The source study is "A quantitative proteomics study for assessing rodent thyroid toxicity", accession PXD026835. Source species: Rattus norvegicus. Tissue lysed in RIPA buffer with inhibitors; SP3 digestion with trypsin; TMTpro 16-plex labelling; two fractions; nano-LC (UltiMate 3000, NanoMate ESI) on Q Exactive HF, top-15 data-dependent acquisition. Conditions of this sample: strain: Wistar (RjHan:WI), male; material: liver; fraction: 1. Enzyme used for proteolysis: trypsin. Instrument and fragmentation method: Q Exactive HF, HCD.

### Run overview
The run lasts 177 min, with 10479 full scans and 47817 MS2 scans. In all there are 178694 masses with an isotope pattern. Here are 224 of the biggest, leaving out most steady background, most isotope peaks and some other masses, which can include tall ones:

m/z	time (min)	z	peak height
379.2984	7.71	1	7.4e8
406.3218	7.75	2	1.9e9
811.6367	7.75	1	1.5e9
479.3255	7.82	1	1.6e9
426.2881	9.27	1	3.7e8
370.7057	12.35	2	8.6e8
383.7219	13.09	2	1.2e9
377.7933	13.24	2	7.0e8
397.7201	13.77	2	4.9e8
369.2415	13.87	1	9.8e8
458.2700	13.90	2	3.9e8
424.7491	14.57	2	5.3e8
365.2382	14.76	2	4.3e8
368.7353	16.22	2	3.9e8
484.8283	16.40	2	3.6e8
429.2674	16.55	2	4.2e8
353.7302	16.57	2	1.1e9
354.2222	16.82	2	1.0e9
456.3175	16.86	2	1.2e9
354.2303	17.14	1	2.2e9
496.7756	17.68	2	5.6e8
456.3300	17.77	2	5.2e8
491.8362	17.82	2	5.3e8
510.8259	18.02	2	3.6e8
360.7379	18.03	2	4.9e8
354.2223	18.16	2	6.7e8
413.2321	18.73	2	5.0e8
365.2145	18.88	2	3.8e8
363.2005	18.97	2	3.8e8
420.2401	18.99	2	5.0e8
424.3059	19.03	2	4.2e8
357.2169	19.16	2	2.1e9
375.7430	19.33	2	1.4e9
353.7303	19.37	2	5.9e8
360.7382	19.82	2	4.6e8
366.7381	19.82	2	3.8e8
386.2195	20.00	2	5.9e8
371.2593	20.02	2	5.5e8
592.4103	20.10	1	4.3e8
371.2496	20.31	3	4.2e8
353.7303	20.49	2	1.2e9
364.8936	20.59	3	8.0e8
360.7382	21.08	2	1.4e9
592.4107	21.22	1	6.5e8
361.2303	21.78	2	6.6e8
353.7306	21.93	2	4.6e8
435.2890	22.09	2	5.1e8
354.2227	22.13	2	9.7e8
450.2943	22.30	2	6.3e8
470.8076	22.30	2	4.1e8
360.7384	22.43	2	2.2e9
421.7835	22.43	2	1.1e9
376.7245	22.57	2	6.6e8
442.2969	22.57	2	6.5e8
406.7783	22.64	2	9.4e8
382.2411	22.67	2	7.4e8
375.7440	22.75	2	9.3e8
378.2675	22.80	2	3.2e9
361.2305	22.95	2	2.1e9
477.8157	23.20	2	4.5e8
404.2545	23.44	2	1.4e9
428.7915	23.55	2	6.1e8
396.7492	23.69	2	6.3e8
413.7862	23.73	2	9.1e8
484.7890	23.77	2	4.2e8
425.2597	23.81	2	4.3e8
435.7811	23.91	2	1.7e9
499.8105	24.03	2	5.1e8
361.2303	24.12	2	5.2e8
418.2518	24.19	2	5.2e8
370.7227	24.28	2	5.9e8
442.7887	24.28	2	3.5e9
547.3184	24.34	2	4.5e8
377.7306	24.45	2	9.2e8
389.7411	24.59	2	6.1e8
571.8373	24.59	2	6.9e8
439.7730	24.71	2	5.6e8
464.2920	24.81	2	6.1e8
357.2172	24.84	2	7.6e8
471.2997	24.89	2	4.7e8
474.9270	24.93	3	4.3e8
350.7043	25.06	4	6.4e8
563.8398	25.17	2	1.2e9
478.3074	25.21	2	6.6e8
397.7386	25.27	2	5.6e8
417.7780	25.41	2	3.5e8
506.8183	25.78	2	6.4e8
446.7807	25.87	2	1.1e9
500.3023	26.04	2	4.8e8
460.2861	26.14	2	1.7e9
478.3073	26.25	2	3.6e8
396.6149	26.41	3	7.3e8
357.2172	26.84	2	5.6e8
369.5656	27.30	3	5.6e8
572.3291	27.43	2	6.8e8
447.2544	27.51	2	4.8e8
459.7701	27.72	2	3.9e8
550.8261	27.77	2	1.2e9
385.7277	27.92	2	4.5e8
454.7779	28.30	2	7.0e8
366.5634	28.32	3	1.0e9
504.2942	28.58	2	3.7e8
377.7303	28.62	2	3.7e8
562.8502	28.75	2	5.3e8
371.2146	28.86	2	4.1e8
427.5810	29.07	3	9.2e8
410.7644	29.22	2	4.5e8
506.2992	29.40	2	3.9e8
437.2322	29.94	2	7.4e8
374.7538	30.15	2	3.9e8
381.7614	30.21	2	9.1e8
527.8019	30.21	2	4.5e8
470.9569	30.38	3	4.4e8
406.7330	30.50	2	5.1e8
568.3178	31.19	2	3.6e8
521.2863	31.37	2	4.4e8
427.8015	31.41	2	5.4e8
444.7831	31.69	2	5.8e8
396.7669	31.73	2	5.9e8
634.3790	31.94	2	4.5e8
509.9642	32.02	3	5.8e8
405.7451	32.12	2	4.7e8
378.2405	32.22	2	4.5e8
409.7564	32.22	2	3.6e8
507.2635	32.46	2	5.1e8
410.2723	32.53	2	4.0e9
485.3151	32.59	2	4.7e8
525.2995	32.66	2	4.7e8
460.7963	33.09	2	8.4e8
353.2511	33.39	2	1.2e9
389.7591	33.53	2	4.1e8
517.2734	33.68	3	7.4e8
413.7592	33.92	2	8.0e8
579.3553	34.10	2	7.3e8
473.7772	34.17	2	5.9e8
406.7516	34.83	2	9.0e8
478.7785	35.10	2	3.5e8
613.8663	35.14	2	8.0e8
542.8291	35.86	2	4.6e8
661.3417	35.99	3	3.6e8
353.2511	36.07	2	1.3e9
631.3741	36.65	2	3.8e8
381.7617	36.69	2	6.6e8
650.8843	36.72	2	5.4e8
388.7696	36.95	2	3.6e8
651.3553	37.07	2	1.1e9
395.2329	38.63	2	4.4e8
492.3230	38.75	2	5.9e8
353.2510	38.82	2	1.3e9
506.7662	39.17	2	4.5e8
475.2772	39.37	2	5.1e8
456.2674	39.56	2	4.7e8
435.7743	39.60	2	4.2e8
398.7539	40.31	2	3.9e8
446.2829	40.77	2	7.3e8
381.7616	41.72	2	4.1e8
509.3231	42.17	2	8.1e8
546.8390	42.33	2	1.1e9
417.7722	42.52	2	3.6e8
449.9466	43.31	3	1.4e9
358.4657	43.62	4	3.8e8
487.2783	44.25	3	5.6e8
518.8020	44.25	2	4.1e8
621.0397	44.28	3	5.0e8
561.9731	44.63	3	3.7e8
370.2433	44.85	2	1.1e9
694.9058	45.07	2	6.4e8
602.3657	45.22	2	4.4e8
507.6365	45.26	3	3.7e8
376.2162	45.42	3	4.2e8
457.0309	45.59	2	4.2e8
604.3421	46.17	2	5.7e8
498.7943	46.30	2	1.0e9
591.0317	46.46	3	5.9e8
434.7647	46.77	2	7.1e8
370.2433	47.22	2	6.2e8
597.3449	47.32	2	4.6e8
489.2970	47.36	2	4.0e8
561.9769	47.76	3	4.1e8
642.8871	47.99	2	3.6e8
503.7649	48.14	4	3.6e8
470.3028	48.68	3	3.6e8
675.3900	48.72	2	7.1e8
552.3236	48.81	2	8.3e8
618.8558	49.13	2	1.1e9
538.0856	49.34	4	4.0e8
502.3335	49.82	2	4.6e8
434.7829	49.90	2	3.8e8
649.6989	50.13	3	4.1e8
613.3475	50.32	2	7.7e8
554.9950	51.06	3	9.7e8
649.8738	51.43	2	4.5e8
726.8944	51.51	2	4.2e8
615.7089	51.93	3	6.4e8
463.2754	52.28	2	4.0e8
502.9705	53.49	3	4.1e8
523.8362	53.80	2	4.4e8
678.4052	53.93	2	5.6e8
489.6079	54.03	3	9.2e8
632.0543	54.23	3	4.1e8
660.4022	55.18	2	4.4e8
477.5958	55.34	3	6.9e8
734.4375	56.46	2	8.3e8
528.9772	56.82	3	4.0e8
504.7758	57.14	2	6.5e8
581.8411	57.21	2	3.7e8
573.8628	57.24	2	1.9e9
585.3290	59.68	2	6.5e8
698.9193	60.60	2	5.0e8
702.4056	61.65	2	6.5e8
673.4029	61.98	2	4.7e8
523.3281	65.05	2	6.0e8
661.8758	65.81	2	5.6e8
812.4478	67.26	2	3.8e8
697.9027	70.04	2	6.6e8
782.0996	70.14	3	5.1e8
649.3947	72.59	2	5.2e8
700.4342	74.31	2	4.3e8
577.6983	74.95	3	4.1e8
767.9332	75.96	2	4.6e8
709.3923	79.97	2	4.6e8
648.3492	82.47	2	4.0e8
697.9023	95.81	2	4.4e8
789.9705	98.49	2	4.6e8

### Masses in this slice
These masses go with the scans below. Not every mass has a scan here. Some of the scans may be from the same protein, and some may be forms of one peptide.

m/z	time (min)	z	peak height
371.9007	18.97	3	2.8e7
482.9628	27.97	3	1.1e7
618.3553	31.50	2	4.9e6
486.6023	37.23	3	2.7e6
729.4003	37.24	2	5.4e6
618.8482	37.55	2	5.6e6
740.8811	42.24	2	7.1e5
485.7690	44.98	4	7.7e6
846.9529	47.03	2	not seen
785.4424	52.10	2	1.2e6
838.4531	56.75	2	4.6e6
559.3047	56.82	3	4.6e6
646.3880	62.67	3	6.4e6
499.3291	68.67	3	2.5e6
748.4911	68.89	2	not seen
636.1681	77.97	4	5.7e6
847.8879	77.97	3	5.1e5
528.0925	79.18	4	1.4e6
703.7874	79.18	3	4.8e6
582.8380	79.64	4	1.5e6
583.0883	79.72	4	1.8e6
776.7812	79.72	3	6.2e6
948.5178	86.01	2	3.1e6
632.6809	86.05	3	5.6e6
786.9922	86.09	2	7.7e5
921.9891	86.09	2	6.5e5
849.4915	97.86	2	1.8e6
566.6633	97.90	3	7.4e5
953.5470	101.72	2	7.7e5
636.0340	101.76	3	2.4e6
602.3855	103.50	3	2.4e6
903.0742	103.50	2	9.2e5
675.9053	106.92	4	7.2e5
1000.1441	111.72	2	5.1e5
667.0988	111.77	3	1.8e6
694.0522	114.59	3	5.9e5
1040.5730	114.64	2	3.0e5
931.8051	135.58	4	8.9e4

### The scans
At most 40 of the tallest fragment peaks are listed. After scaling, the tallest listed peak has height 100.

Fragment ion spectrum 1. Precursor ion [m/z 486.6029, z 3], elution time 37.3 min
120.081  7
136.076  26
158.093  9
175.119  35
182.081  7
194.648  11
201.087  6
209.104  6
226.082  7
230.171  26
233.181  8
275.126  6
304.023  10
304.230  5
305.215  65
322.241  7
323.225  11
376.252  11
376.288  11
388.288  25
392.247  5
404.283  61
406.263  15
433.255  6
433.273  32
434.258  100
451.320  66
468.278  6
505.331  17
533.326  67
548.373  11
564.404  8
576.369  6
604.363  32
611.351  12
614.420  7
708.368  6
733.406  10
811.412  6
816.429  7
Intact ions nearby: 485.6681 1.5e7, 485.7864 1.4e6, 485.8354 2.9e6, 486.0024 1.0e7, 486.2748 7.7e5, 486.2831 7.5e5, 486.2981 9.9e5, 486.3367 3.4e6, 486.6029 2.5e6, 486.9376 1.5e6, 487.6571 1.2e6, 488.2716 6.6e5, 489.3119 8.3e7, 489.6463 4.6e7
Best match: [+304.2071]-EVAENC[+57.0215]K[+304.2071]
Confidence: firm
Source protein: Isocitrate dehydrogenase [NAD] subunit alpha, mitochondrial (Idh3a, Q99NA5)
Fragment assignments: 201.087 is int. AE; 305.215 is intact tag; 406.263 is a1+; 434.258 is b1+; 451.320 is y1+; 505.331 is a2+; 533.326 is b2+; 576.369 is a3+; 604.363 is b3+; 611.351 is y2+; 708.368 is y3-NH3+; 733.406 is b4+

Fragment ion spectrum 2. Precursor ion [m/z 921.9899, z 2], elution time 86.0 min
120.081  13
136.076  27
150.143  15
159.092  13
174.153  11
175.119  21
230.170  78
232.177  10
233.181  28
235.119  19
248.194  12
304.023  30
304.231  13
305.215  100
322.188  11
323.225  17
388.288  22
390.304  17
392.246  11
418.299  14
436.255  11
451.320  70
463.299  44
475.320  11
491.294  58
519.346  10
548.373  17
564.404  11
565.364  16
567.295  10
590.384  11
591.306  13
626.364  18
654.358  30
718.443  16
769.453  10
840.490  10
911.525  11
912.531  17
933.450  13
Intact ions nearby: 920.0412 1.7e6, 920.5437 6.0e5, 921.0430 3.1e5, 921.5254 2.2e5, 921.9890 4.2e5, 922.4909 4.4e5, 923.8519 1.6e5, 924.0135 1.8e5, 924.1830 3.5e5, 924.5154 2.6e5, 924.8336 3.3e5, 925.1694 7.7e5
Best match: [+304.2071]-WYYN[+0.9840]AAGFNK[+304.2071]
Confidence: good
Other candidates: [+304.2071]-WYYNAAGFNK[+304.2071] picked at isotope +1 [speculative]
Source protein: Cytochrome b-c1 complex subunit 7 (Uqcrb, K3W4V0)
Fragment assignments (first sequence): 120.081 is F immonium; 136.076 is Y immonium; 159.092 is W immonium; 305.215 is intact tag; 451.320 is y1+; 463.299 is a1+; 491.294 is b1+; 565.364 is y2+; 626.364 is a2+; 654.358 is b2+; 769.453 is y4+; 840.490 is y5+; 911.525 is y6+

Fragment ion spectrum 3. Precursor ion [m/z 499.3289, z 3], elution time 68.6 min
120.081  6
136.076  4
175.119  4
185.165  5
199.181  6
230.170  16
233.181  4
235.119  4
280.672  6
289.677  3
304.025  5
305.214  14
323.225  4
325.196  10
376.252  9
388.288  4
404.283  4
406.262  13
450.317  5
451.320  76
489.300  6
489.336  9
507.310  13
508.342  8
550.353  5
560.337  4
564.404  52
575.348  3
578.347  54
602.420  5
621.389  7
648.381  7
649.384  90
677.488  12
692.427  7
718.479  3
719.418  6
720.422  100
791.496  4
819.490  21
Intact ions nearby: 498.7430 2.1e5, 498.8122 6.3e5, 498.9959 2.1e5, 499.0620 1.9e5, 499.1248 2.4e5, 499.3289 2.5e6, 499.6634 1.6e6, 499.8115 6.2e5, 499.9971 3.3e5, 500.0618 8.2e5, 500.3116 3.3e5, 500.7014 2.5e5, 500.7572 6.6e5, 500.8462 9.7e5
Best match: [+304.2071]-TTAAAVILK[+304.2071]
Confidence: firm
Source protein: Microsomal triglyceride transfer protein large subunit (Mttp, D4A1W8)
Fragment assignments: 305.214 is intact tag; 406.262 is b1+; 451.320 is y1+; 489.300 is b2-H2O+; 507.310 is b2+; 550.353 is a3+; 560.337 is b3-H2O+; 564.404 is y2+; 578.347 is b3+; 621.389 is a4+; 649.384 is b4+; 677.488 is y3+; 692.427 is a5+; 720.422 is b5+; 791.496 is a6+; 819.490 is b6+

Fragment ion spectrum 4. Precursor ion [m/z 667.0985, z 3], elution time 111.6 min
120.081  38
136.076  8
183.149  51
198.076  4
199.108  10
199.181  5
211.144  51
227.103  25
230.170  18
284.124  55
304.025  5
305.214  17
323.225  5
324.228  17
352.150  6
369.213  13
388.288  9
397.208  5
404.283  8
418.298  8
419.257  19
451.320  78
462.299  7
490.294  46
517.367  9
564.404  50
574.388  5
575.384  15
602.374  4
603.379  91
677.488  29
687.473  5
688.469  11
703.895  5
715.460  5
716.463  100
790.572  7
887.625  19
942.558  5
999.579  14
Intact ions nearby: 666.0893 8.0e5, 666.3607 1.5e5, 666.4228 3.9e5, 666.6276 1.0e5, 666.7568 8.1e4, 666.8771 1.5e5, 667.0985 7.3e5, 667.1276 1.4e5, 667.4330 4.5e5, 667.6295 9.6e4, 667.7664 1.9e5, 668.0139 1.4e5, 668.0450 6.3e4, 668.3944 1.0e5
Best match: [+304.2071]-NALLPEGIPLLLK[+304.2071]
Confidence: firm
Source protein: Microsomal triglyceride transfer protein large subunit (Mttp, D4A1W8)
Fragment assignments: 183.149 is int. LP-CO; 199.108 is int. PE-CO; 211.144 is int. LP; 227.103 is int. PE; 284.124 is int. PEG; 305.214 is intact tag; 324.228 is int. LLP; 397.208 is int. LPEG; 419.257 is b1+; 451.320 is y1+; 462.299 is a2+; 490.294 is b2+; 564.404 is y2+; 575.384 is a3+; 603.379 is b3+; 677.488 is y3+; 688.469 is a4+; 716.463 is b4+; 790.572 is y4+; 887.625 is y5+; 942.558 is b6+; 999.579 is b7+

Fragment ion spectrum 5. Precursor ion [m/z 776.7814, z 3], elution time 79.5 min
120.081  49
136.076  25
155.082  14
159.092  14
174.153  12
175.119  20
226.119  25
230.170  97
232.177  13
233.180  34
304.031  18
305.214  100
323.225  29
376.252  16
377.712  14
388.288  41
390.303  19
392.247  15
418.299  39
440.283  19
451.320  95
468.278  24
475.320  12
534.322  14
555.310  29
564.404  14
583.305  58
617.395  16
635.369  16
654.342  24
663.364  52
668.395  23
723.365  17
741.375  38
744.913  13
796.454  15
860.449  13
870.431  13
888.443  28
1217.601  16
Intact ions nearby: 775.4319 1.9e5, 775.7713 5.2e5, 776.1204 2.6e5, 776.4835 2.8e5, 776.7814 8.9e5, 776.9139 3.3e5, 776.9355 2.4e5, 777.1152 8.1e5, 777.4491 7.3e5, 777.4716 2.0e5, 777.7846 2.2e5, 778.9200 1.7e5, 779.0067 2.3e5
Best match: [+304.2071]-YDASFITDEVK[+304.2071]K[+304.2071]
Confidence: firm
Source protein: Microsomal triglyceride transfer protein large subunit (Mttp, D4A1W8)
Fragment assignments: 120.081 is F immonium; 136.076 is Y immonium; 305.214 is intact tag; 440.283 is a1+; 451.320 is y1+; 468.278 is b1+; 555.310 is a2+; 583.305 is b2+; 654.342 is b3+; 723.365 is b4-H2O+; 741.375 is b4+; 860.449 is a5+; 870.431 is b5-H2O+; 888.443 is b5+; 1217.601 is b8+

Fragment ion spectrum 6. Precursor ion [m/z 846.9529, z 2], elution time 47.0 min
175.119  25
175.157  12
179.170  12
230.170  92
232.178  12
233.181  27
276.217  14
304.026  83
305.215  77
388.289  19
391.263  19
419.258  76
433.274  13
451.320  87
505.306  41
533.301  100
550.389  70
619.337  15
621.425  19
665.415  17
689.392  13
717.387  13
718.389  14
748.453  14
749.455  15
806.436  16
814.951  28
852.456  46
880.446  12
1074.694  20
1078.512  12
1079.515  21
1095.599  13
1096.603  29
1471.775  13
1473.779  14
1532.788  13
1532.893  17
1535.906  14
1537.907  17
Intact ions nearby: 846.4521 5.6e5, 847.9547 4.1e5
Best match: [+304.2071]-NNPSYM[+15.9949]DVK[+304.2071] picked at isotope +1
Confidence: firm
Source protein: Microsomal triglyceride transfer protein large subunit (Mttp, D4A1W8)
Fragment assignments: 305.215 is intact tag; 391.263 is a1+; 419.258 is b1+; 451.320 is y1+; 505.306 is a2+; 533.301 is b2+; 550.389 is y2+; 665.415 is y3+; 689.392 is a4+; 717.387 is b4+; 718.389 is b4+ iso1; 748.453 is y4-CH4SO+; 749.455 is y4-CH4SO+ iso1; 852.456 is a5+; 880.446 is b5+; 1078.512 is b7-CH4SO+; 1079.515 is b7-CH4SO+ iso1; 1095.599 is y7-CH4SO+; 1096.603 is y7-CH4SO+ iso1

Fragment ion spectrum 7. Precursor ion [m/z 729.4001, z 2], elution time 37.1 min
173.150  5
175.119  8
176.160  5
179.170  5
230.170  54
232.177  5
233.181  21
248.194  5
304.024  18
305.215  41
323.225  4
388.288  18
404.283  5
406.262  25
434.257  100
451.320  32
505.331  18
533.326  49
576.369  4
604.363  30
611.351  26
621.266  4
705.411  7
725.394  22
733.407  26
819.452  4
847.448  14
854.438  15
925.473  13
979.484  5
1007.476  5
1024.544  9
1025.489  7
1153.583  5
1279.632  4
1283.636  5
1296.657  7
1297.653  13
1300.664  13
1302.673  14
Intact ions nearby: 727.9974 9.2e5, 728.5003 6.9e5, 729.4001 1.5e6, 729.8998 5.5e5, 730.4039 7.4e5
Same neutral mass as scan 1, in a different charge state and at about the same time. The peaks in common include scan 1's b1+, b2+, b3+, b4+, y1+ and y2+.
Best match: [+304.2071]-EVAENC[+57.0215]K[+304.2071]
Confidence: firm
Source protein: Isocitrate dehydrogenase [NAD] subunit alpha, mitochondrial (Idh3a, Q99NA5)
Fragment assignments: 305.215 is intact tag; 406.262 is a1+; 434.257 is b1+; 451.320 is y1+; 505.331 is a2+; 533.326 is b2+; 576.369 is a3+; 604.363 is b3+; 611.351 is y2+; 705.411 is a4+; 725.394 is y3+; 733.407 is b4+; 819.452 is a5+; 847.448 is b5+; 854.438 is y4+; 925.473 is y5+; 979.484 is a6+; 1007.476 is b6+; 1024.544 is y6+

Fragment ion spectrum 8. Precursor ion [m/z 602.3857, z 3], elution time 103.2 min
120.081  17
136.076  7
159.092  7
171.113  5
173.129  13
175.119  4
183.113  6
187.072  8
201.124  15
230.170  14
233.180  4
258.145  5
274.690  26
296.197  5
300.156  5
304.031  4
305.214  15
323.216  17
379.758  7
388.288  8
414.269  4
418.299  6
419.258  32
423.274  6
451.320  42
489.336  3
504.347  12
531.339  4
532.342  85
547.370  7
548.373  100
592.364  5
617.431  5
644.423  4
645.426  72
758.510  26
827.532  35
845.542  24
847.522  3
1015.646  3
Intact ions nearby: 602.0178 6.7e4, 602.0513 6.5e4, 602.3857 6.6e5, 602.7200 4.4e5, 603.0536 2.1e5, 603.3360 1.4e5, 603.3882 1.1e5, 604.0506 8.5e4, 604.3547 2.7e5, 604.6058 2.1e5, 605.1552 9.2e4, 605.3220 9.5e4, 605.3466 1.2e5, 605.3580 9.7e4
Best match: [+304.2071]-NILLSIGELPK[+304.2071]
Confidence: firm
Source protein: Microsomal triglyceride transfer protein large subunit (Mttp, D4A1W8)
Fragment assignments: 171.113 is int. IG; 173.129 is int. LS-CO; 183.113 is int. LS-H2O; 187.072 is int. GE; 201.124 is int. LS; 258.145 is int. SIG; 274.690 is y2++; 300.156 is int. IGE; 305.214 is intact tag; 419.258 is b1+; 451.320 is y1+; 504.347 is a2+; 532.342 is b2+; 548.373 is y2+; 617.431 is a3+; 645.426 is b3+; 758.510 is b4+; 827.532 is b5-H2O+; 845.542 is b5+; 847.522 is y5+; 1015.646 is b7+

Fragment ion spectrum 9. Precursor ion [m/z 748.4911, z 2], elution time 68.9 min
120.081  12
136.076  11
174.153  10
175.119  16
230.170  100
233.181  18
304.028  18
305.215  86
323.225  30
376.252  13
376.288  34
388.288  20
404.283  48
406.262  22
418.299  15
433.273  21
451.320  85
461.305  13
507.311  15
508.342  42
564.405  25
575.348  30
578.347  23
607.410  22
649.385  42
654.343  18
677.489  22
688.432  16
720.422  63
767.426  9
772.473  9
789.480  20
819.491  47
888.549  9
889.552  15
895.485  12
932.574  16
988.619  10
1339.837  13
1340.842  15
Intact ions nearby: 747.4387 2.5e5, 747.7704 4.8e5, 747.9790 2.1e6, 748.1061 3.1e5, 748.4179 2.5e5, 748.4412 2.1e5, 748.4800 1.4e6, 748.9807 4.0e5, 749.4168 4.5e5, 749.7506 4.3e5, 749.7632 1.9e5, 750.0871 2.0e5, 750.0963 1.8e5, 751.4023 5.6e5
Same neutral mass as scan 3, in a different charge state and at about the same time. Recurring here: that scan's b2+, b3+, b4+, b5+, b6+, y1+, y2+ and y3+.
Best match: [+304.2071]-TTAAAVILK[+304.2071]
Confidence: firm
Source protein: Microsomal triglyceride transfer protein large subunit (Mttp, D4A1W8)
Fragment assignments: 305.215 is intact tag; 406.262 is b1+; 451.320 is y1+; 507.311 is b2+; 564.405 is y2+; 578.347 is b3+; 649.385 is b4+; 677.489 is y3+; 720.422 is b5+; 819.491 is b6+; 932.574 is b7+

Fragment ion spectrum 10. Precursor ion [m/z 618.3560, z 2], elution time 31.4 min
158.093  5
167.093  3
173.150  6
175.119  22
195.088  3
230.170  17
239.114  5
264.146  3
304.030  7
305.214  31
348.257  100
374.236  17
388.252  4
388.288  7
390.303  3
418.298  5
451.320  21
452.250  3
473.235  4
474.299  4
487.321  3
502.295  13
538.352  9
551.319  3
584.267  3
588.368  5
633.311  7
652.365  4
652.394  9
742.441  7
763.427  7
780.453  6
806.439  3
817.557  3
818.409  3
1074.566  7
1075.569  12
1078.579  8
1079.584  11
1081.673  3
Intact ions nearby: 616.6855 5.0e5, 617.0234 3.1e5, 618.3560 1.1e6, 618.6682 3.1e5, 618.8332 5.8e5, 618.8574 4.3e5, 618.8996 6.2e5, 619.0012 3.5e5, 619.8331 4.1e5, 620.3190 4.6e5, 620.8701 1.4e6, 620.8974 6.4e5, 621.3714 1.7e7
Best match: [+304.2071]-IQNGTSGVR
Confidence: good
Source protein: Heterogeneous nuclear ribonucleoprotein H2 (Hnrnph2, Q6AY09)
Fragment assignments: 158.093 is y1-NH3+; 175.119 is y1+; 305.214 is intact tag; 390.303 is a1+; 418.298 is b1+; 818.409 is y8+

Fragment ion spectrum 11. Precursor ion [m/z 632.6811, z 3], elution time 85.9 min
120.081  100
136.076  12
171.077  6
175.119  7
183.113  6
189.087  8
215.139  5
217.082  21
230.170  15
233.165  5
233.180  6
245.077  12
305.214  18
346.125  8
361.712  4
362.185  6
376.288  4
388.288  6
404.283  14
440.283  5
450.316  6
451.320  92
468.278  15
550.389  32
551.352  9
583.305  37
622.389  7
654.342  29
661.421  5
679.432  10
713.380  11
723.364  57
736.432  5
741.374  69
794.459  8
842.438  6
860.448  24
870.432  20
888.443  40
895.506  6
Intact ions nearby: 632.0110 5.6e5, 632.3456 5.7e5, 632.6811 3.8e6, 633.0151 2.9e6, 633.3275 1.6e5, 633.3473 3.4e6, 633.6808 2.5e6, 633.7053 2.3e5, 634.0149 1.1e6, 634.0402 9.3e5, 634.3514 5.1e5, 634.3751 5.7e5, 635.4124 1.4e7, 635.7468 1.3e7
Compared with scan 5, the neutral mass is about 432.30 Da lighter. The peaks in common include that scan's b1+, b2+, b3+, b4+, b5+ and y1+.
Best match: [+304.2071]-YDASFITDEVK[+304.2071]
Confidence: firm
Source protein: Microsomal triglyceride transfer protein large subunit (Mttp, D4A1W8)
Fragment assignments: 120.081 is F immonium; 136.076 is Y immonium; 189.087 is int. TD-CO; 215.139 is int. IT; 217.082 is int. TD; 245.077 is int. DE; 305.214 is intact tag; 346.125 is int. TDE; 440.283 is a1+; 451.320 is y1+; 468.278 is b1+; 550.389 is y2+; 583.305 is b2+; 654.342 is b3+; 661.421 is y3-H2O+; 679.432 is y3+; 713.380 is a4+; 723.364 is b4-H2O+; 741.374 is b4+; 794.459 is y4+; 860.448 is a5+; 870.432 is b5-H2O+; 888.443 is b5+; 895.506 is y5+

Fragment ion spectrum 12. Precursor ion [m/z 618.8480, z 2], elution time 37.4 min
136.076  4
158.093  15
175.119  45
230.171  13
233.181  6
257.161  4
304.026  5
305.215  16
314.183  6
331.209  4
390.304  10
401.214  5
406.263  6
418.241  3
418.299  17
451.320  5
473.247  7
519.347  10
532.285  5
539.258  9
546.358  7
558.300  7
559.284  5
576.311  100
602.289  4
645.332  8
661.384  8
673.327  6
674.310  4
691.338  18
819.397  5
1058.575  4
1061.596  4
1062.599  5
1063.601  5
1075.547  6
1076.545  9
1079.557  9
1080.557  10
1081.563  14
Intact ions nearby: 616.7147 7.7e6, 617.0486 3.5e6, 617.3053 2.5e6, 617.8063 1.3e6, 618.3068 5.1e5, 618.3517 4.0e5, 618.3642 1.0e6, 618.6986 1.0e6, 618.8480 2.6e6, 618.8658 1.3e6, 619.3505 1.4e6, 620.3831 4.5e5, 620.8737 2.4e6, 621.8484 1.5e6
Against scan 10, the neutral mass is about 0.98 Da heavier. Recurring here: that scan's b1+ and y1+. Shifted by that mass: that scan's y8+ to 819.397.
Best match: [+304.2071]-IQN[+0.9840]GTSGVR
Confidence: firm
Source protein: Heterogeneous nuclear ribonucleoprotein H2 (Hnrnph2, Q6AY09)
Fragment assignments: 158.093 is y1-NH3+; 175.119 is y1+; 257.161 is y2-NH3+; 305.215 is intact tag; 314.183 is y3-NH3+; 331.209 is y3+; 390.304 is a1+; 401.214 is y4-NH3+; 418.241 is y4+; 418.299 is b1+; 546.358 is b2+; 558.300 is y6-H2O+; 559.284 is y6-NH3+; 576.311 is y6+; 661.384 is b3+; 673.327 is y7-H2O+; 674.310 is y7-NH3+; 691.338 is y7+; 819.397 is y8+

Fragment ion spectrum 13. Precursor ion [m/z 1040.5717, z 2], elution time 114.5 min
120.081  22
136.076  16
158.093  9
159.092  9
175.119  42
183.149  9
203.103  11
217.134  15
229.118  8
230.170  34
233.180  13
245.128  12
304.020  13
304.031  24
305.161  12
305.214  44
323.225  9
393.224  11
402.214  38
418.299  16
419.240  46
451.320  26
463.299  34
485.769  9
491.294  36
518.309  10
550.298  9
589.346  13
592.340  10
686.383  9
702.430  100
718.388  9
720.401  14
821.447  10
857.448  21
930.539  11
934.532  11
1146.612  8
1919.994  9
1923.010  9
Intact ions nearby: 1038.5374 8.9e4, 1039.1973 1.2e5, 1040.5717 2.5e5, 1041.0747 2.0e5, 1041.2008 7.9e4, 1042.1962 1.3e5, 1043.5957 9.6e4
Best match: [+304.2071]-WTQTLSELDLAVPFR
Confidence: firm
Source protein: Nuclear migration protein nudC (Nudc, Q63525)
Fragment assignments: 120.081 is F immonium; 158.093 is y1-NH3+; 159.092 is W immonium; 175.119 is y1+; 217.134 is int. PF-CO; 229.118 is int. LD; 245.128 is int. PF; 305.161 is y2-NH3+; 305.214 is intact tag; 402.214 is y3-NH3+; 419.240 is y3+; 463.299 is a1+; 491.294 is b1+; 518.309 is y4+; 589.346 is y5+; 592.340 is b2+; 702.430 is y6+; 720.401 is b3+; 821.447 is b4+; 930.539 is y8+; 934.532 is b5+; 1146.612 is y10+

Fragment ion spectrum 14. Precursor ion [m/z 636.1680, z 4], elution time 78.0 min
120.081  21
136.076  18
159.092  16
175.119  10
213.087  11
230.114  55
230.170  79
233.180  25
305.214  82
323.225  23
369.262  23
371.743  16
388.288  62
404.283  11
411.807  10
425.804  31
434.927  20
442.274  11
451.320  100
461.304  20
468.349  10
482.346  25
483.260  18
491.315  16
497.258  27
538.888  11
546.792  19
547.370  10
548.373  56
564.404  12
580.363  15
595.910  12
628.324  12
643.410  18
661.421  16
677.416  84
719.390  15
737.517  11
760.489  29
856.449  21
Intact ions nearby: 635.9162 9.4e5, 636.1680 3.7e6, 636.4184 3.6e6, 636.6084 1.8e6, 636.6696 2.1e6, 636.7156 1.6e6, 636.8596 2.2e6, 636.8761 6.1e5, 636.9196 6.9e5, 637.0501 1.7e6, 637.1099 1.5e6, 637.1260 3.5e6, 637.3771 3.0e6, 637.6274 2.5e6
Best match: [+304.2071]-K[+304.2071]LILGGLEK[+304.2071]PEK[+304.2071]
Confidence: firm
Source protein: Microsomal triglyceride transfer protein large subunit (Mttp, D4A1W8)
Fragment assignments: 305.214 is intact tag; 369.262 is b1++; 425.804 is b2++; 451.320 is y1+; 482.346 is b3++; 538.888 is b4++; 580.363 is y2+; 595.910 is b6++; 677.416 is y3+; 737.517 is b1+

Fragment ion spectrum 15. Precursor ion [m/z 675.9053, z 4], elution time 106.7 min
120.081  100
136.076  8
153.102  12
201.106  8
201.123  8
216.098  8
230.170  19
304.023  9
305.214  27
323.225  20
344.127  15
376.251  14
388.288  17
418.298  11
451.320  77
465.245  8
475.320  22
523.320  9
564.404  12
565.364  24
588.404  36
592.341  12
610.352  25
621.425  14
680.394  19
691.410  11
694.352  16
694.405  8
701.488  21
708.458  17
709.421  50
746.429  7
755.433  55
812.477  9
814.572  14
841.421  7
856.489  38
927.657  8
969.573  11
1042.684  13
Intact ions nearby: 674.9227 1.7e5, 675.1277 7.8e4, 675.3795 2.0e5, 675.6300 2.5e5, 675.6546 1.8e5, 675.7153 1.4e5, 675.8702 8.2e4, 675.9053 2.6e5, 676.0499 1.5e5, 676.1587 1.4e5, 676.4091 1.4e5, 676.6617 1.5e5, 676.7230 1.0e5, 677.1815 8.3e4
Best match: [+304.2071]-GLILLIDHSQDIQLQSGLK[+304.2071] picked at isotope +1
Confidence: firm
Source protein: Microsomal triglyceride transfer protein large subunit (Mttp, D4A1W8)
Fragment assignments: 305.214 is intact tag; 451.320 is y1+; 475.320 is b2+; 564.404 is y2+; 588.404 is b3+; 621.425 is y3+; 701.488 is b4+; 708.458 is y4+; 746.429 is b11-H2O++; 755.433 is b11++; 814.572 is b5+; 927.657 is b6+; 1042.684 is b7+

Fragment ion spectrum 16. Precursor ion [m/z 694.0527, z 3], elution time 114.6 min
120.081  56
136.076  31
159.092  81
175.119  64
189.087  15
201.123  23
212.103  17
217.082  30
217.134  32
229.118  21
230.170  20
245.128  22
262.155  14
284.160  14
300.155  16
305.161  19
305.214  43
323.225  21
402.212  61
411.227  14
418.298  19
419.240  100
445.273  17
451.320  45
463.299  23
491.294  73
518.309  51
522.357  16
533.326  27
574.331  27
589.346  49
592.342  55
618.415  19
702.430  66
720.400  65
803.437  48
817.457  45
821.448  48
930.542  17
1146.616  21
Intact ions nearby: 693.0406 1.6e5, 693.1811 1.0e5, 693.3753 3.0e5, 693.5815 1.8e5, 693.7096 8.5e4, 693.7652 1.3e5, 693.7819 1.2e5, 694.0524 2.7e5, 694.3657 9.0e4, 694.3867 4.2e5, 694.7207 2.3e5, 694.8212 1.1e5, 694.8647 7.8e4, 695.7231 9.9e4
The same neutral mass as scan 13, at another charge and at about the same time. The peaks in common include scan 13's b4+, y1+, y3+, y4+, y5+, y6+, y8+ and y10+.
Best match: [+304.2071]-WTQTLSELDLAVPFR
Confidence: firm
Source protein: Nuclear migration protein nudC (Nudc, Q63525)
Fragment assignments: 120.081 is F immonium; 159.092 is W immonium; 175.119 is y1+; 189.087 is int. SE-CO; 201.123 is int. LS; 217.082 is int. SE; 217.134 is int. PF-CO; 229.118 is int. LD; 245.128 is int. PF; 300.155 is int. DLA; 305.161 is y2-NH3+; 305.214 is intact tag; 402.212 is y3-NH3+; 419.240 is y3+; 463.299 is a1+; 491.294 is b1+; 518.309 is y4+; 574.331 is b2-H2O+; 589.346 is y5+; 592.342 is b2+; 702.430 is y6+; 720.400 is b3+; 803.437 is b4-H2O+; 817.457 is y7+; 821.448 is b4+; 930.542 is y8+; 1146.616 is y10+

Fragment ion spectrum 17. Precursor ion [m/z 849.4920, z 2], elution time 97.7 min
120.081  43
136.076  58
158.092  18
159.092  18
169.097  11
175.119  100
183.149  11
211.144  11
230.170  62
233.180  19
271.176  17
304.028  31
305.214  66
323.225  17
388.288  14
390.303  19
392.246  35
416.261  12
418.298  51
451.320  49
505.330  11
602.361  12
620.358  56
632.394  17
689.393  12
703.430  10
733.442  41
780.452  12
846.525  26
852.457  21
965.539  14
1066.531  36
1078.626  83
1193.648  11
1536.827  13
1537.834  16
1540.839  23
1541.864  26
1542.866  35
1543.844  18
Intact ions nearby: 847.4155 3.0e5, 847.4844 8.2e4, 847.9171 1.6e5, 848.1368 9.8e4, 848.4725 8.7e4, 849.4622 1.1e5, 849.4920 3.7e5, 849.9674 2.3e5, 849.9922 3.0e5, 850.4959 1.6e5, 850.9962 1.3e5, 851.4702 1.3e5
Best match: [+304.2071]-SLDILYSGSGILR
Confidence: firm
Source protein: Microsomal triglyceride transfer protein large subunit (Mttp, D4A1W8)
Fragment assignments: 136.076 is Y immonium; 158.092 is y1-NH3+; 175.119 is y1+; 271.176 is y2-NH3+; 305.214 is intact tag; 392.246 is b1+; 505.330 is b2+; 602.361 is y6+; 620.358 is b3+; 689.393 is y7+; 733.442 is b4+; 846.525 is b5+; 852.457 is y8+; 965.539 is y9+; 1078.626 is y10+; 1193.648 is y11+

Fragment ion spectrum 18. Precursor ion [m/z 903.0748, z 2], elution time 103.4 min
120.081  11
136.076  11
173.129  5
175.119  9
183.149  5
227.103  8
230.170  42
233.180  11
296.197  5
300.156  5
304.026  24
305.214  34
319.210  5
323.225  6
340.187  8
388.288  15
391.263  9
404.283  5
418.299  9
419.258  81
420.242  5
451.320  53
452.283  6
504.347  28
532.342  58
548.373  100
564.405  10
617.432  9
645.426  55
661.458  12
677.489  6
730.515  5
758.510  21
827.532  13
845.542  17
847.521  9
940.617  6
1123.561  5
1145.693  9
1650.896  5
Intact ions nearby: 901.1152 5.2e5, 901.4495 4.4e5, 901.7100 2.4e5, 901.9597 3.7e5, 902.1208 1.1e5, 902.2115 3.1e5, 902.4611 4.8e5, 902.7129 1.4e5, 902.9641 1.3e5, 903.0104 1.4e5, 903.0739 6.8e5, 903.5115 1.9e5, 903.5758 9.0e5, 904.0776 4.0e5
Same neutral mass as scan 8, at another charge and at about the same time. Recurring here: that scan's b1+, b2+, b3+, b4+, b5+, y1+, y2+ and y5+.
Best match: [+304.2071]-NILLSIGELPK[+304.2071]
Confidence: firm
Source protein: Microsomal triglyceride transfer protein large subunit (Mttp, D4A1W8)
Fragment assignments: 300.156 is int. IGE; 305.214 is intact tag; 340.187 is int. ELP; 391.263 is a1+; 419.258 is b1+; 451.320 is y1+; 504.347 is a2+; 532.342 is b2+; 548.373 is y2+; 617.432 is a3+; 645.426 is b3+; 661.458 is y3+; 730.515 is a4+; 758.510 is b4+; 827.532 is b5-H2O+; 845.542 is b5+; 847.521 is y5+; 940.617 is b6-H2O+

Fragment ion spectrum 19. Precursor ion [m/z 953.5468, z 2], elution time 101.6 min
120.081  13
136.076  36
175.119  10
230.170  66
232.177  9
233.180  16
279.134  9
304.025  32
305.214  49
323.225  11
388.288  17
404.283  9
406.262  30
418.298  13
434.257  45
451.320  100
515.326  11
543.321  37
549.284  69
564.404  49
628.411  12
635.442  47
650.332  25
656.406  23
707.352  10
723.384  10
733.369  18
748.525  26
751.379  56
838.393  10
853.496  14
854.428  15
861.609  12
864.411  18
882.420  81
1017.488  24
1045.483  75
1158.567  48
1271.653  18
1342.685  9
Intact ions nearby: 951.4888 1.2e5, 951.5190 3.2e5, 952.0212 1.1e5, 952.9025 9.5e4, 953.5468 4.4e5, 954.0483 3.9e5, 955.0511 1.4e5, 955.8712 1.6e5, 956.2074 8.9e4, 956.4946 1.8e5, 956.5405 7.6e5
Best match: [+304.2071]-EDTTMYLLALK[+304.2071]
Confidence: firm
Source protein: Microsomal triglyceride transfer protein large subunit (Mttp, D4A1W8)
Fragment assignments: 136.076 is Y immonium; 305.214 is intact tag; 406.262 is a1+; 434.257 is b1+; 451.320 is y1+; 549.284 is b2+; 564.404 is y2+; 635.442 is y3+; 650.332 is b3+; 723.384 is a4+; 733.369 is b4-H2O+; 748.525 is y4+; 751.379 is b4+; 854.428 is a5+; 861.609 is y5+; 864.411 is b5-H2O+; 882.420 is b5+; 1017.488 is a6+; 1045.483 is b6+; 1158.567 is b7+; 1271.653 is b8+; 1342.685 is b9+

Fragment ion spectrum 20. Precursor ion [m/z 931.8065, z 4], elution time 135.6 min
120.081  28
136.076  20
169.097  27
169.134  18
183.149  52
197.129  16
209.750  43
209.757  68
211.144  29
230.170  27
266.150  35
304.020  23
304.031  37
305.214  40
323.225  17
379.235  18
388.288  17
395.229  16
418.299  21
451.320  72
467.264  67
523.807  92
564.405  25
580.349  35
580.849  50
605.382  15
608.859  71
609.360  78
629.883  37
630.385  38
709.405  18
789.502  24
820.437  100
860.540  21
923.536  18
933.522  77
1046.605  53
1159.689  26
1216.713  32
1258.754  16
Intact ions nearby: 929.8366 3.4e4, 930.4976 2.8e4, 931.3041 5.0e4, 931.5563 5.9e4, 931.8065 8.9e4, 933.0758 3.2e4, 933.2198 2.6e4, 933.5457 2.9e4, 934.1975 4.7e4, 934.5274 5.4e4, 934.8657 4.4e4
Best match: no reliable match

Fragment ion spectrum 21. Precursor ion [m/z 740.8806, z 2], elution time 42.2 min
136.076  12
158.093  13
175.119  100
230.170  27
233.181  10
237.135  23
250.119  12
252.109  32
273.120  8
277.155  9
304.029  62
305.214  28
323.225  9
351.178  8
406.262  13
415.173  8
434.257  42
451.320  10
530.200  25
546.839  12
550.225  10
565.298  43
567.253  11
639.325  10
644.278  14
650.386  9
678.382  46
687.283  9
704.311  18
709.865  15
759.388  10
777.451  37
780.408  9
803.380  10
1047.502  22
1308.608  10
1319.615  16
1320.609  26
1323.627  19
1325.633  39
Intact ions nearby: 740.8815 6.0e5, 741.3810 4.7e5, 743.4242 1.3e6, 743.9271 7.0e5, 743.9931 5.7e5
Best match: [+304.2071]-EMIVHNYDR
Confidence: firm
Source protein: Microsomal triglyceride transfer protein large subunit (Mttp, D4A1W8)
Fragment assignments: 136.076 is Y immonium; 158.093 is y1-NH3+; 175.119 is y1+; 237.135 is int. VH; 252.109 is int. HN; 273.120 is y2-NH3+; 305.214 is intact tag; 351.178 is int. VHN; 406.262 is a1+; 415.173 is int. HNY; 434.257 is b1+; 530.200 is int. HNYD; 550.225 is y4-NH3+; 565.298 is b2+; 567.253 is y4+; 650.386 is a3+; 678.382 is b3+; 687.283 is y5-NH3+; 704.311 is y5+; 777.451 is b4+; 803.380 is y6+; 1047.502 is y8+

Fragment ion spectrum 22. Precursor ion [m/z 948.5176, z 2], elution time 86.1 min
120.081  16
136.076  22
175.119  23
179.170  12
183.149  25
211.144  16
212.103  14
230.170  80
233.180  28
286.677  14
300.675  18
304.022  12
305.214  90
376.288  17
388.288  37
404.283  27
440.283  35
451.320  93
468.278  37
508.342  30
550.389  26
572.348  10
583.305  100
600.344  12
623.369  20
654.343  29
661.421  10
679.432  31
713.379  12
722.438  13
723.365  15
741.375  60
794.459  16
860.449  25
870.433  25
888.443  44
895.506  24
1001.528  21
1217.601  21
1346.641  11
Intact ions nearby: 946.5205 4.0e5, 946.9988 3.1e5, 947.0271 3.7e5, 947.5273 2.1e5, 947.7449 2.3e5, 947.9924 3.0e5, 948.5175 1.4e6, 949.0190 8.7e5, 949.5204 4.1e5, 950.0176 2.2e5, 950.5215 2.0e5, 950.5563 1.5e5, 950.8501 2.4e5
The same neutral mass as scan 11, at another charge and at about the same time. Shared peaks include scan 11's b3+, b4+, b5+, y1+, y2+, y3+, y4+ and y5+.
Best match: [+304.2071]-YDASFITDEVK[+304.2071]
Confidence: firm
Source protein: Microsomal triglyceride transfer protein large subunit (Mttp, D4A1W8)
Fragment assignments: 120.081 is F immonium; 136.076 is Y immonium; 305.214 is intact tag; 440.283 is a1+; 451.320 is y1+; 468.278 is b1+; 550.389 is y2+; 583.305 is b2+; 654.343 is b3+; 661.421 is y3-H2O+; 679.432 is y3+; 713.379 is a4+; 723.365 is b4-H2O+; 741.375 is b4+; 794.459 is y4+; 860.449 is a5+; 870.433 is b5-H2O+; 888.443 is b5+; 895.506 is y5+; 1001.528 is b6+; 1217.601 is b8+; 1346.641 is b9+

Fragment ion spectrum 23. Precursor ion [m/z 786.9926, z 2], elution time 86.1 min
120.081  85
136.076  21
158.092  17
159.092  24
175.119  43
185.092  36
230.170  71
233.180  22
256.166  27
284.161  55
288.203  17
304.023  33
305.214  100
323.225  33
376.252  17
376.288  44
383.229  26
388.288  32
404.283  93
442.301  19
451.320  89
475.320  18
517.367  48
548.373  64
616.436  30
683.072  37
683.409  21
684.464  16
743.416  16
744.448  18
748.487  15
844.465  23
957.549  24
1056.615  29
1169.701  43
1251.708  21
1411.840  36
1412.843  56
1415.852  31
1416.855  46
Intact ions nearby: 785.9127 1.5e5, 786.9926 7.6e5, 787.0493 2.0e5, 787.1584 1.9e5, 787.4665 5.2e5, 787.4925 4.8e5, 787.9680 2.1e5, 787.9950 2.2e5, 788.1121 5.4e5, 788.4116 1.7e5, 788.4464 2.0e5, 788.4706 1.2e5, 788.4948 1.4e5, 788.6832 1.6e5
Best match: [+304.2071]-VIVLTAAAQGIGR
Confidence: firm
Source protein: Dehydrogenase/reductase SDR family member 6 (Bdh2, D4A1J4)
Fragment assignments: 158.092 is y1-NH3+; 175.119 is y1+; 305.214 is intact tag; 376.288 is a1+; 404.283 is b1+; 517.367 is b2+; 616.436 is b3+; 743.416 is y8+; 844.465 is y9+; 957.549 is y10+; 1056.615 is y11+; 1169.701 is y12+

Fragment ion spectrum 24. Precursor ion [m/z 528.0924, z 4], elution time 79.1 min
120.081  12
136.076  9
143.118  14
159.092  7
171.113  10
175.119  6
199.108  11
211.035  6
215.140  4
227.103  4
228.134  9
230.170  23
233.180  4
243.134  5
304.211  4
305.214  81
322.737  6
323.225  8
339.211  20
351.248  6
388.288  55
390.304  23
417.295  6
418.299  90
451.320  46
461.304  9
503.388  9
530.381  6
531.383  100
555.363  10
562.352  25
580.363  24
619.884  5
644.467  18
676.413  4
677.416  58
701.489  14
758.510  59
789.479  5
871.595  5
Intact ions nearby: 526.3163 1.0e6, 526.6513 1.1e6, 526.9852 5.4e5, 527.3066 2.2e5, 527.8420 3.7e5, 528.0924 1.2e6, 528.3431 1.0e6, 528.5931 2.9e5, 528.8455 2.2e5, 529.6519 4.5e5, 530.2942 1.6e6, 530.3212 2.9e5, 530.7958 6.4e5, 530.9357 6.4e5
Compared with scan 14, the neutral mass is about 432.30 Da lighter. Recurring here: that scan's y1+, y2+ and y3+.
Best match: [+304.2071]-LILGGLEK[+304.2071]PEK[+304.2071]
Confidence: firm
Source protein: Microsomal triglyceride transfer protein large subunit (Mttp, D4A1W8)
Fragment assignments: 143.118 is int. LG-CO; 171.113 is int. LG; 199.108 is int. PE-CO; 215.140 is int. LE-CO; 227.103 is int. PE; 228.134 is int. LGG; 243.134 is int. LE; 305.214 is intact tag; 339.211 is y3++; 390.304 is a1+; 418.299 is b1+; 451.320 is y1+; 503.388 is a2+; 531.383 is b2+; 555.363 is y4++; 562.352 is y2-H2O+; 580.363 is y2+; 619.884 is y5++; 644.467 is b3+; 677.416 is y3+; 701.489 is b4+; 758.510 is b5+; 871.595 is b6+

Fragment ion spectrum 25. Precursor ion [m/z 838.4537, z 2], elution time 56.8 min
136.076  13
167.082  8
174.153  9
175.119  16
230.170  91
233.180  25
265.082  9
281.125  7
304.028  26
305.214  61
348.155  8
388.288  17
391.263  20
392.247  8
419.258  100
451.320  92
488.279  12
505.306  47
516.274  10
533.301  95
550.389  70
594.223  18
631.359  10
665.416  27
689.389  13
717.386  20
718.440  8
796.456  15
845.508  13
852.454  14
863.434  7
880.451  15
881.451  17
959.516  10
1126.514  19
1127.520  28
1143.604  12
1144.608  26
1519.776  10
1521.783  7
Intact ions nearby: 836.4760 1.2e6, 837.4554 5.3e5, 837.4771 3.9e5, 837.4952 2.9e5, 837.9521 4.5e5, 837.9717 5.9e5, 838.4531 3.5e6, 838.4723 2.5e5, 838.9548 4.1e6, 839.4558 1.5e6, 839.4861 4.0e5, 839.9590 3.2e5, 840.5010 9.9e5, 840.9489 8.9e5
Best match: [+304.2071]-NNPSYMDVK[+304.2071]
Confidence: firm
Source protein: Microsomal triglyceride transfer protein large subunit (Mttp, D4A1W8)
Fragment assignments: 136.076 is Y immonium; 305.214 is intact tag; 348.155 is int. PSY; 391.263 is a1+; 419.258 is b1+; 451.320 is y1+; 505.306 is a2+; 516.274 is b2-NH3+; 533.301 is b2+; 550.389 is y2+; 594.223 is int. PSYMD; 665.416 is y3+; 689.389 is a4+; 717.386 is b4+; 796.456 is y4+; 852.454 is a5+; 880.451 is b5+; 959.516 is y5+; 1126.514 is b7+; 1143.604 is y7+

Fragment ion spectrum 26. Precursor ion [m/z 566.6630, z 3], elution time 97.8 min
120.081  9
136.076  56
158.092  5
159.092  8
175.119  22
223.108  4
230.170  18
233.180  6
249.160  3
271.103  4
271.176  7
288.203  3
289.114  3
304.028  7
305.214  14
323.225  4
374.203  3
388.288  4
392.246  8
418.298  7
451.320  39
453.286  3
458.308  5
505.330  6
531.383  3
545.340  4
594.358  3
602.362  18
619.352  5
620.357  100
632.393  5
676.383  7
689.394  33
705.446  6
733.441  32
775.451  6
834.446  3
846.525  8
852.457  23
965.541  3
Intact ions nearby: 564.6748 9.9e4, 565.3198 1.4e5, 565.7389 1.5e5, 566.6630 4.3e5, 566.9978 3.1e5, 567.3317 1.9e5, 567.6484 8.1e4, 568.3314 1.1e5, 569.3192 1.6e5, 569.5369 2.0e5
Same neutral mass as scan 17, at another charge and at about the same time. The peaks in common include scan 17's b3+, b4+, b5+, y1+, y6+, y7+, y8+ and y9+.
Best match: [+304.2071]-SLDILYSGSGILR
Confidence: firm
Source protein: Microsomal triglyceride transfer protein large subunit (Mttp, D4A1W8)
Fragment assignments: 136.076 is Y immonium; 158.092 is y1-NH3+; 175.119 is y1+; 271.176 is y2-NH3+; 288.203 is y2+; 289.114 is int. SGSG; 305.214 is intact tag; 392.246 is b1+; 458.308 is y4+; 505.330 is b2+; 545.340 is y5+; 602.362 is y6+; 620.357 is b3+; 689.394 is y7+; 705.446 is a4+; 733.441 is b4+; 834.446 is y8-H2O+; 846.525 is b5+; 852.457 is y8+; 965.541 is y9+

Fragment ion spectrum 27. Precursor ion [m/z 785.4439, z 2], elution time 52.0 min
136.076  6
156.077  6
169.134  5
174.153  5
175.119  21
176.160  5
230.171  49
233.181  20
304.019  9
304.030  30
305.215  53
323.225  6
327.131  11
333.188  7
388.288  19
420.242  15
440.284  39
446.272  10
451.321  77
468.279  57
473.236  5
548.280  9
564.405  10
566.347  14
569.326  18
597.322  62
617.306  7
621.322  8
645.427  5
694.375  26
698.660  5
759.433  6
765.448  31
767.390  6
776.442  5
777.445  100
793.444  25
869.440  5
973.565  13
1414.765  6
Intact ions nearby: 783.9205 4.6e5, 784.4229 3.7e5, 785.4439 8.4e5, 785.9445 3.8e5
Best match: [+304.2071]-YEPVPNDK[+304.2071]
Confidence: firm
Source protein: Shiftless antiviral inhibitor of ribosomal frameshifting protein homolog (Shfl, Q5RJN4)
Fragment assignments: 136.076 is Y immonium; 305.215 is intact tag; 327.131 is int. PND; 440.284 is a1+; 451.321 is y1+; 468.279 is b1+; 566.347 is y2+; 569.326 is a2+; 597.322 is b2+; 694.375 is b3+; 759.433 is y4-H2O+; 765.448 is a4+; 776.442 is parent-H2O++; 777.445 is y4+; 793.444 is b4+; 973.565 is y6+

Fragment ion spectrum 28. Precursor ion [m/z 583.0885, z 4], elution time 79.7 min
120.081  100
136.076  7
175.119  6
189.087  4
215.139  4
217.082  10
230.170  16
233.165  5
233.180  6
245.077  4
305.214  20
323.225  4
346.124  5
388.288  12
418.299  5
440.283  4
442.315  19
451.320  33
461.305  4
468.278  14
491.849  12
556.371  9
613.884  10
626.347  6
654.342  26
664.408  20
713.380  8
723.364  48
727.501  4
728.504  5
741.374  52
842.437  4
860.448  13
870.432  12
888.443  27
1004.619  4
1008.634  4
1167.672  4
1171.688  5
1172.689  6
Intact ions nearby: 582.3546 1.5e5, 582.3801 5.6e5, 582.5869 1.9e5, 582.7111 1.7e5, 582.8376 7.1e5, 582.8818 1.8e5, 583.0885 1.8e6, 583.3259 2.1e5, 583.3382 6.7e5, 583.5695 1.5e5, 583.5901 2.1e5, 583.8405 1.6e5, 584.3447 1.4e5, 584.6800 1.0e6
Best match: [+304.2071]-YDASFITDEVK[+304.2071]K[+304.2071] picked at isotope +1
Confidence: firm
Source protein: Microsomal triglyceride transfer protein large subunit (Mttp, D4A1W8)
Fragment assignments: 120.081 is F immonium; 136.076 is Y immonium; 189.087 is int. TD-CO; 215.139 is int. IT; 217.082 is int. TD; 245.077 is int. DE; 305.214 is intact tag; 346.124 is int. TDE; 440.283 is a1+; 442.315 is y2++; 451.320 is y1+; 468.278 is b1+; 491.849 is y3++; 556.371 is y4++; 613.884 is y5++; 626.347 is a3+; 654.342 is b3+; 664.408 is y6++; 713.380 is a4+; 723.364 is b4-H2O+; 741.374 is b4+; 860.448 is a5+; 870.432 is b5-H2O+; 888.443 is b5+

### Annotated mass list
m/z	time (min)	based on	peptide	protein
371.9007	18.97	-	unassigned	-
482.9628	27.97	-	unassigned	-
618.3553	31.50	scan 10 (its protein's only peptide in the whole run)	[+304.2071]-IQNGTSGVR	Hnrnph2 (rests on one peptide)
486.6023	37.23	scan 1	[+304.2071]-EVAENC[+57.0215]K[+304.2071]	Idh3a
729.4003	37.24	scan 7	[+304.2071]-EVAENC[+57.0215]K[+304.2071]	Idh3a
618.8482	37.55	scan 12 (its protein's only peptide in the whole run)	[+304.2071]-IQN[+0.9840]GTSGVR	Hnrnph2 (rests on one peptide)
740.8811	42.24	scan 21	[+304.2071]-EMIVHNYDR	Mttp
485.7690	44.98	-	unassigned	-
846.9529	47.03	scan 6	[+304.2071]-NNPSYM[+15.9949]DVK[+304.2071] picked at isotope +1	Mttp
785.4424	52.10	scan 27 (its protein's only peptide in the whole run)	[+304.2071]-YEPVPNDK[+304.2071]	Shfl (rests on one peptide)
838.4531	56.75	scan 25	[+304.2071]-NNPSYMDVK[+304.2071]	Mttp
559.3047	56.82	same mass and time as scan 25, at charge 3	[+304.2071]-NNPSYMDVK[+304.2071]	Mttp
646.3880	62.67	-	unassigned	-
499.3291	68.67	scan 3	[+304.2071]-TTAAAVILK[+304.2071]	Mttp
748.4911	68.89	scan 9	[+304.2071]-TTAAAVILK[+304.2071]	Mttp
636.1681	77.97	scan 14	[+304.2071]-K[+304.2071]LILGGLEK[+304.2071]PEK[+304.2071]	Mttp
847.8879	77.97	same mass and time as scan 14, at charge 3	[+304.2071]-K[+304.2071]LILGGLEK[+304.2071]PEK[+304.2071]	Mttp
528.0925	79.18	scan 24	[+304.2071]-LILGGLEK[+304.2071]PEK[+304.2071]	Mttp
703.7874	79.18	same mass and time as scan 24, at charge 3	[+304.2071]-LILGGLEK[+304.2071]PEK[+304.2071]	Mttp
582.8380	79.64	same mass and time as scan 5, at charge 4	[+304.2071]-YDASFITDEVK[+304.2071]K[+304.2071]	Mttp
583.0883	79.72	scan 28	[+304.2071]-YDASFITDEVK[+304.2071]K[+304.2071] picked at isotope +1	Mttp
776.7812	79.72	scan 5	[+304.2071]-YDASFITDEVK[+304.2071]K[+304.2071]	Mttp
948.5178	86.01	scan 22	[+304.2071]-YDASFITDEVK[+304.2071]	Mttp
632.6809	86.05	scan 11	[+304.2071]-YDASFITDEVK[+304.2071]	Mttp
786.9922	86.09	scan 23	[+304.2071]-VIVLTAAAQGIGR	Bdh2
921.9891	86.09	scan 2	[+304.2071]-WYYN[+0.9840]AAGFNK[+304.2071]	Uqcrb
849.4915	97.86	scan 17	[+304.2071]-SLDILYSGSGILR	Mttp
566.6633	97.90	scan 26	[+304.2071]-SLDILYSGSGILR	Mttp
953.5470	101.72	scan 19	[+304.2071]-EDTTMYLLALK[+304.2071]	Mttp
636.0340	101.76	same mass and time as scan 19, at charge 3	[+304.2071]-EDTTMYLLALK[+304.2071]	Mttp
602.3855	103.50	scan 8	[+304.2071]-NILLSIGELPK[+304.2071]	Mttp
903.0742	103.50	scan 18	[+304.2071]-NILLSIGELPK[+304.2071]	Mttp
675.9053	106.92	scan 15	[+304.2071]-GLILLIDHSQDIQLQSGLK[+304.2071] picked at isotope +1	Mttp
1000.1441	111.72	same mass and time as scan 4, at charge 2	[+304.2071]-NALLPEGIPLLLK[+304.2071]	Mttp
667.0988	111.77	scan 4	[+304.2071]-NALLPEGIPLLLK[+304.2071]	Mttp
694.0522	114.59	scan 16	[+304.2071]-WTQTLSELDLAVPFR	Nudc
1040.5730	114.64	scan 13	[+304.2071]-WTQTLSELDLAVPFR	Nudc
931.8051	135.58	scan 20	unassigned	-

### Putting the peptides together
- Scans 3, 4, 5, 6, 8, 9, 11, 14, 15, 17, 18, 19, 21, 22, 24, 25, 26 and 28: 12 peptides of Microsomal triglyceride transfer protein large subunit (Mttp, D4A1W8). These scans cover residues 455-466, 468-491, 511-522, 541-569, 599-607, 632-644 and 730-748 of its 896 residues.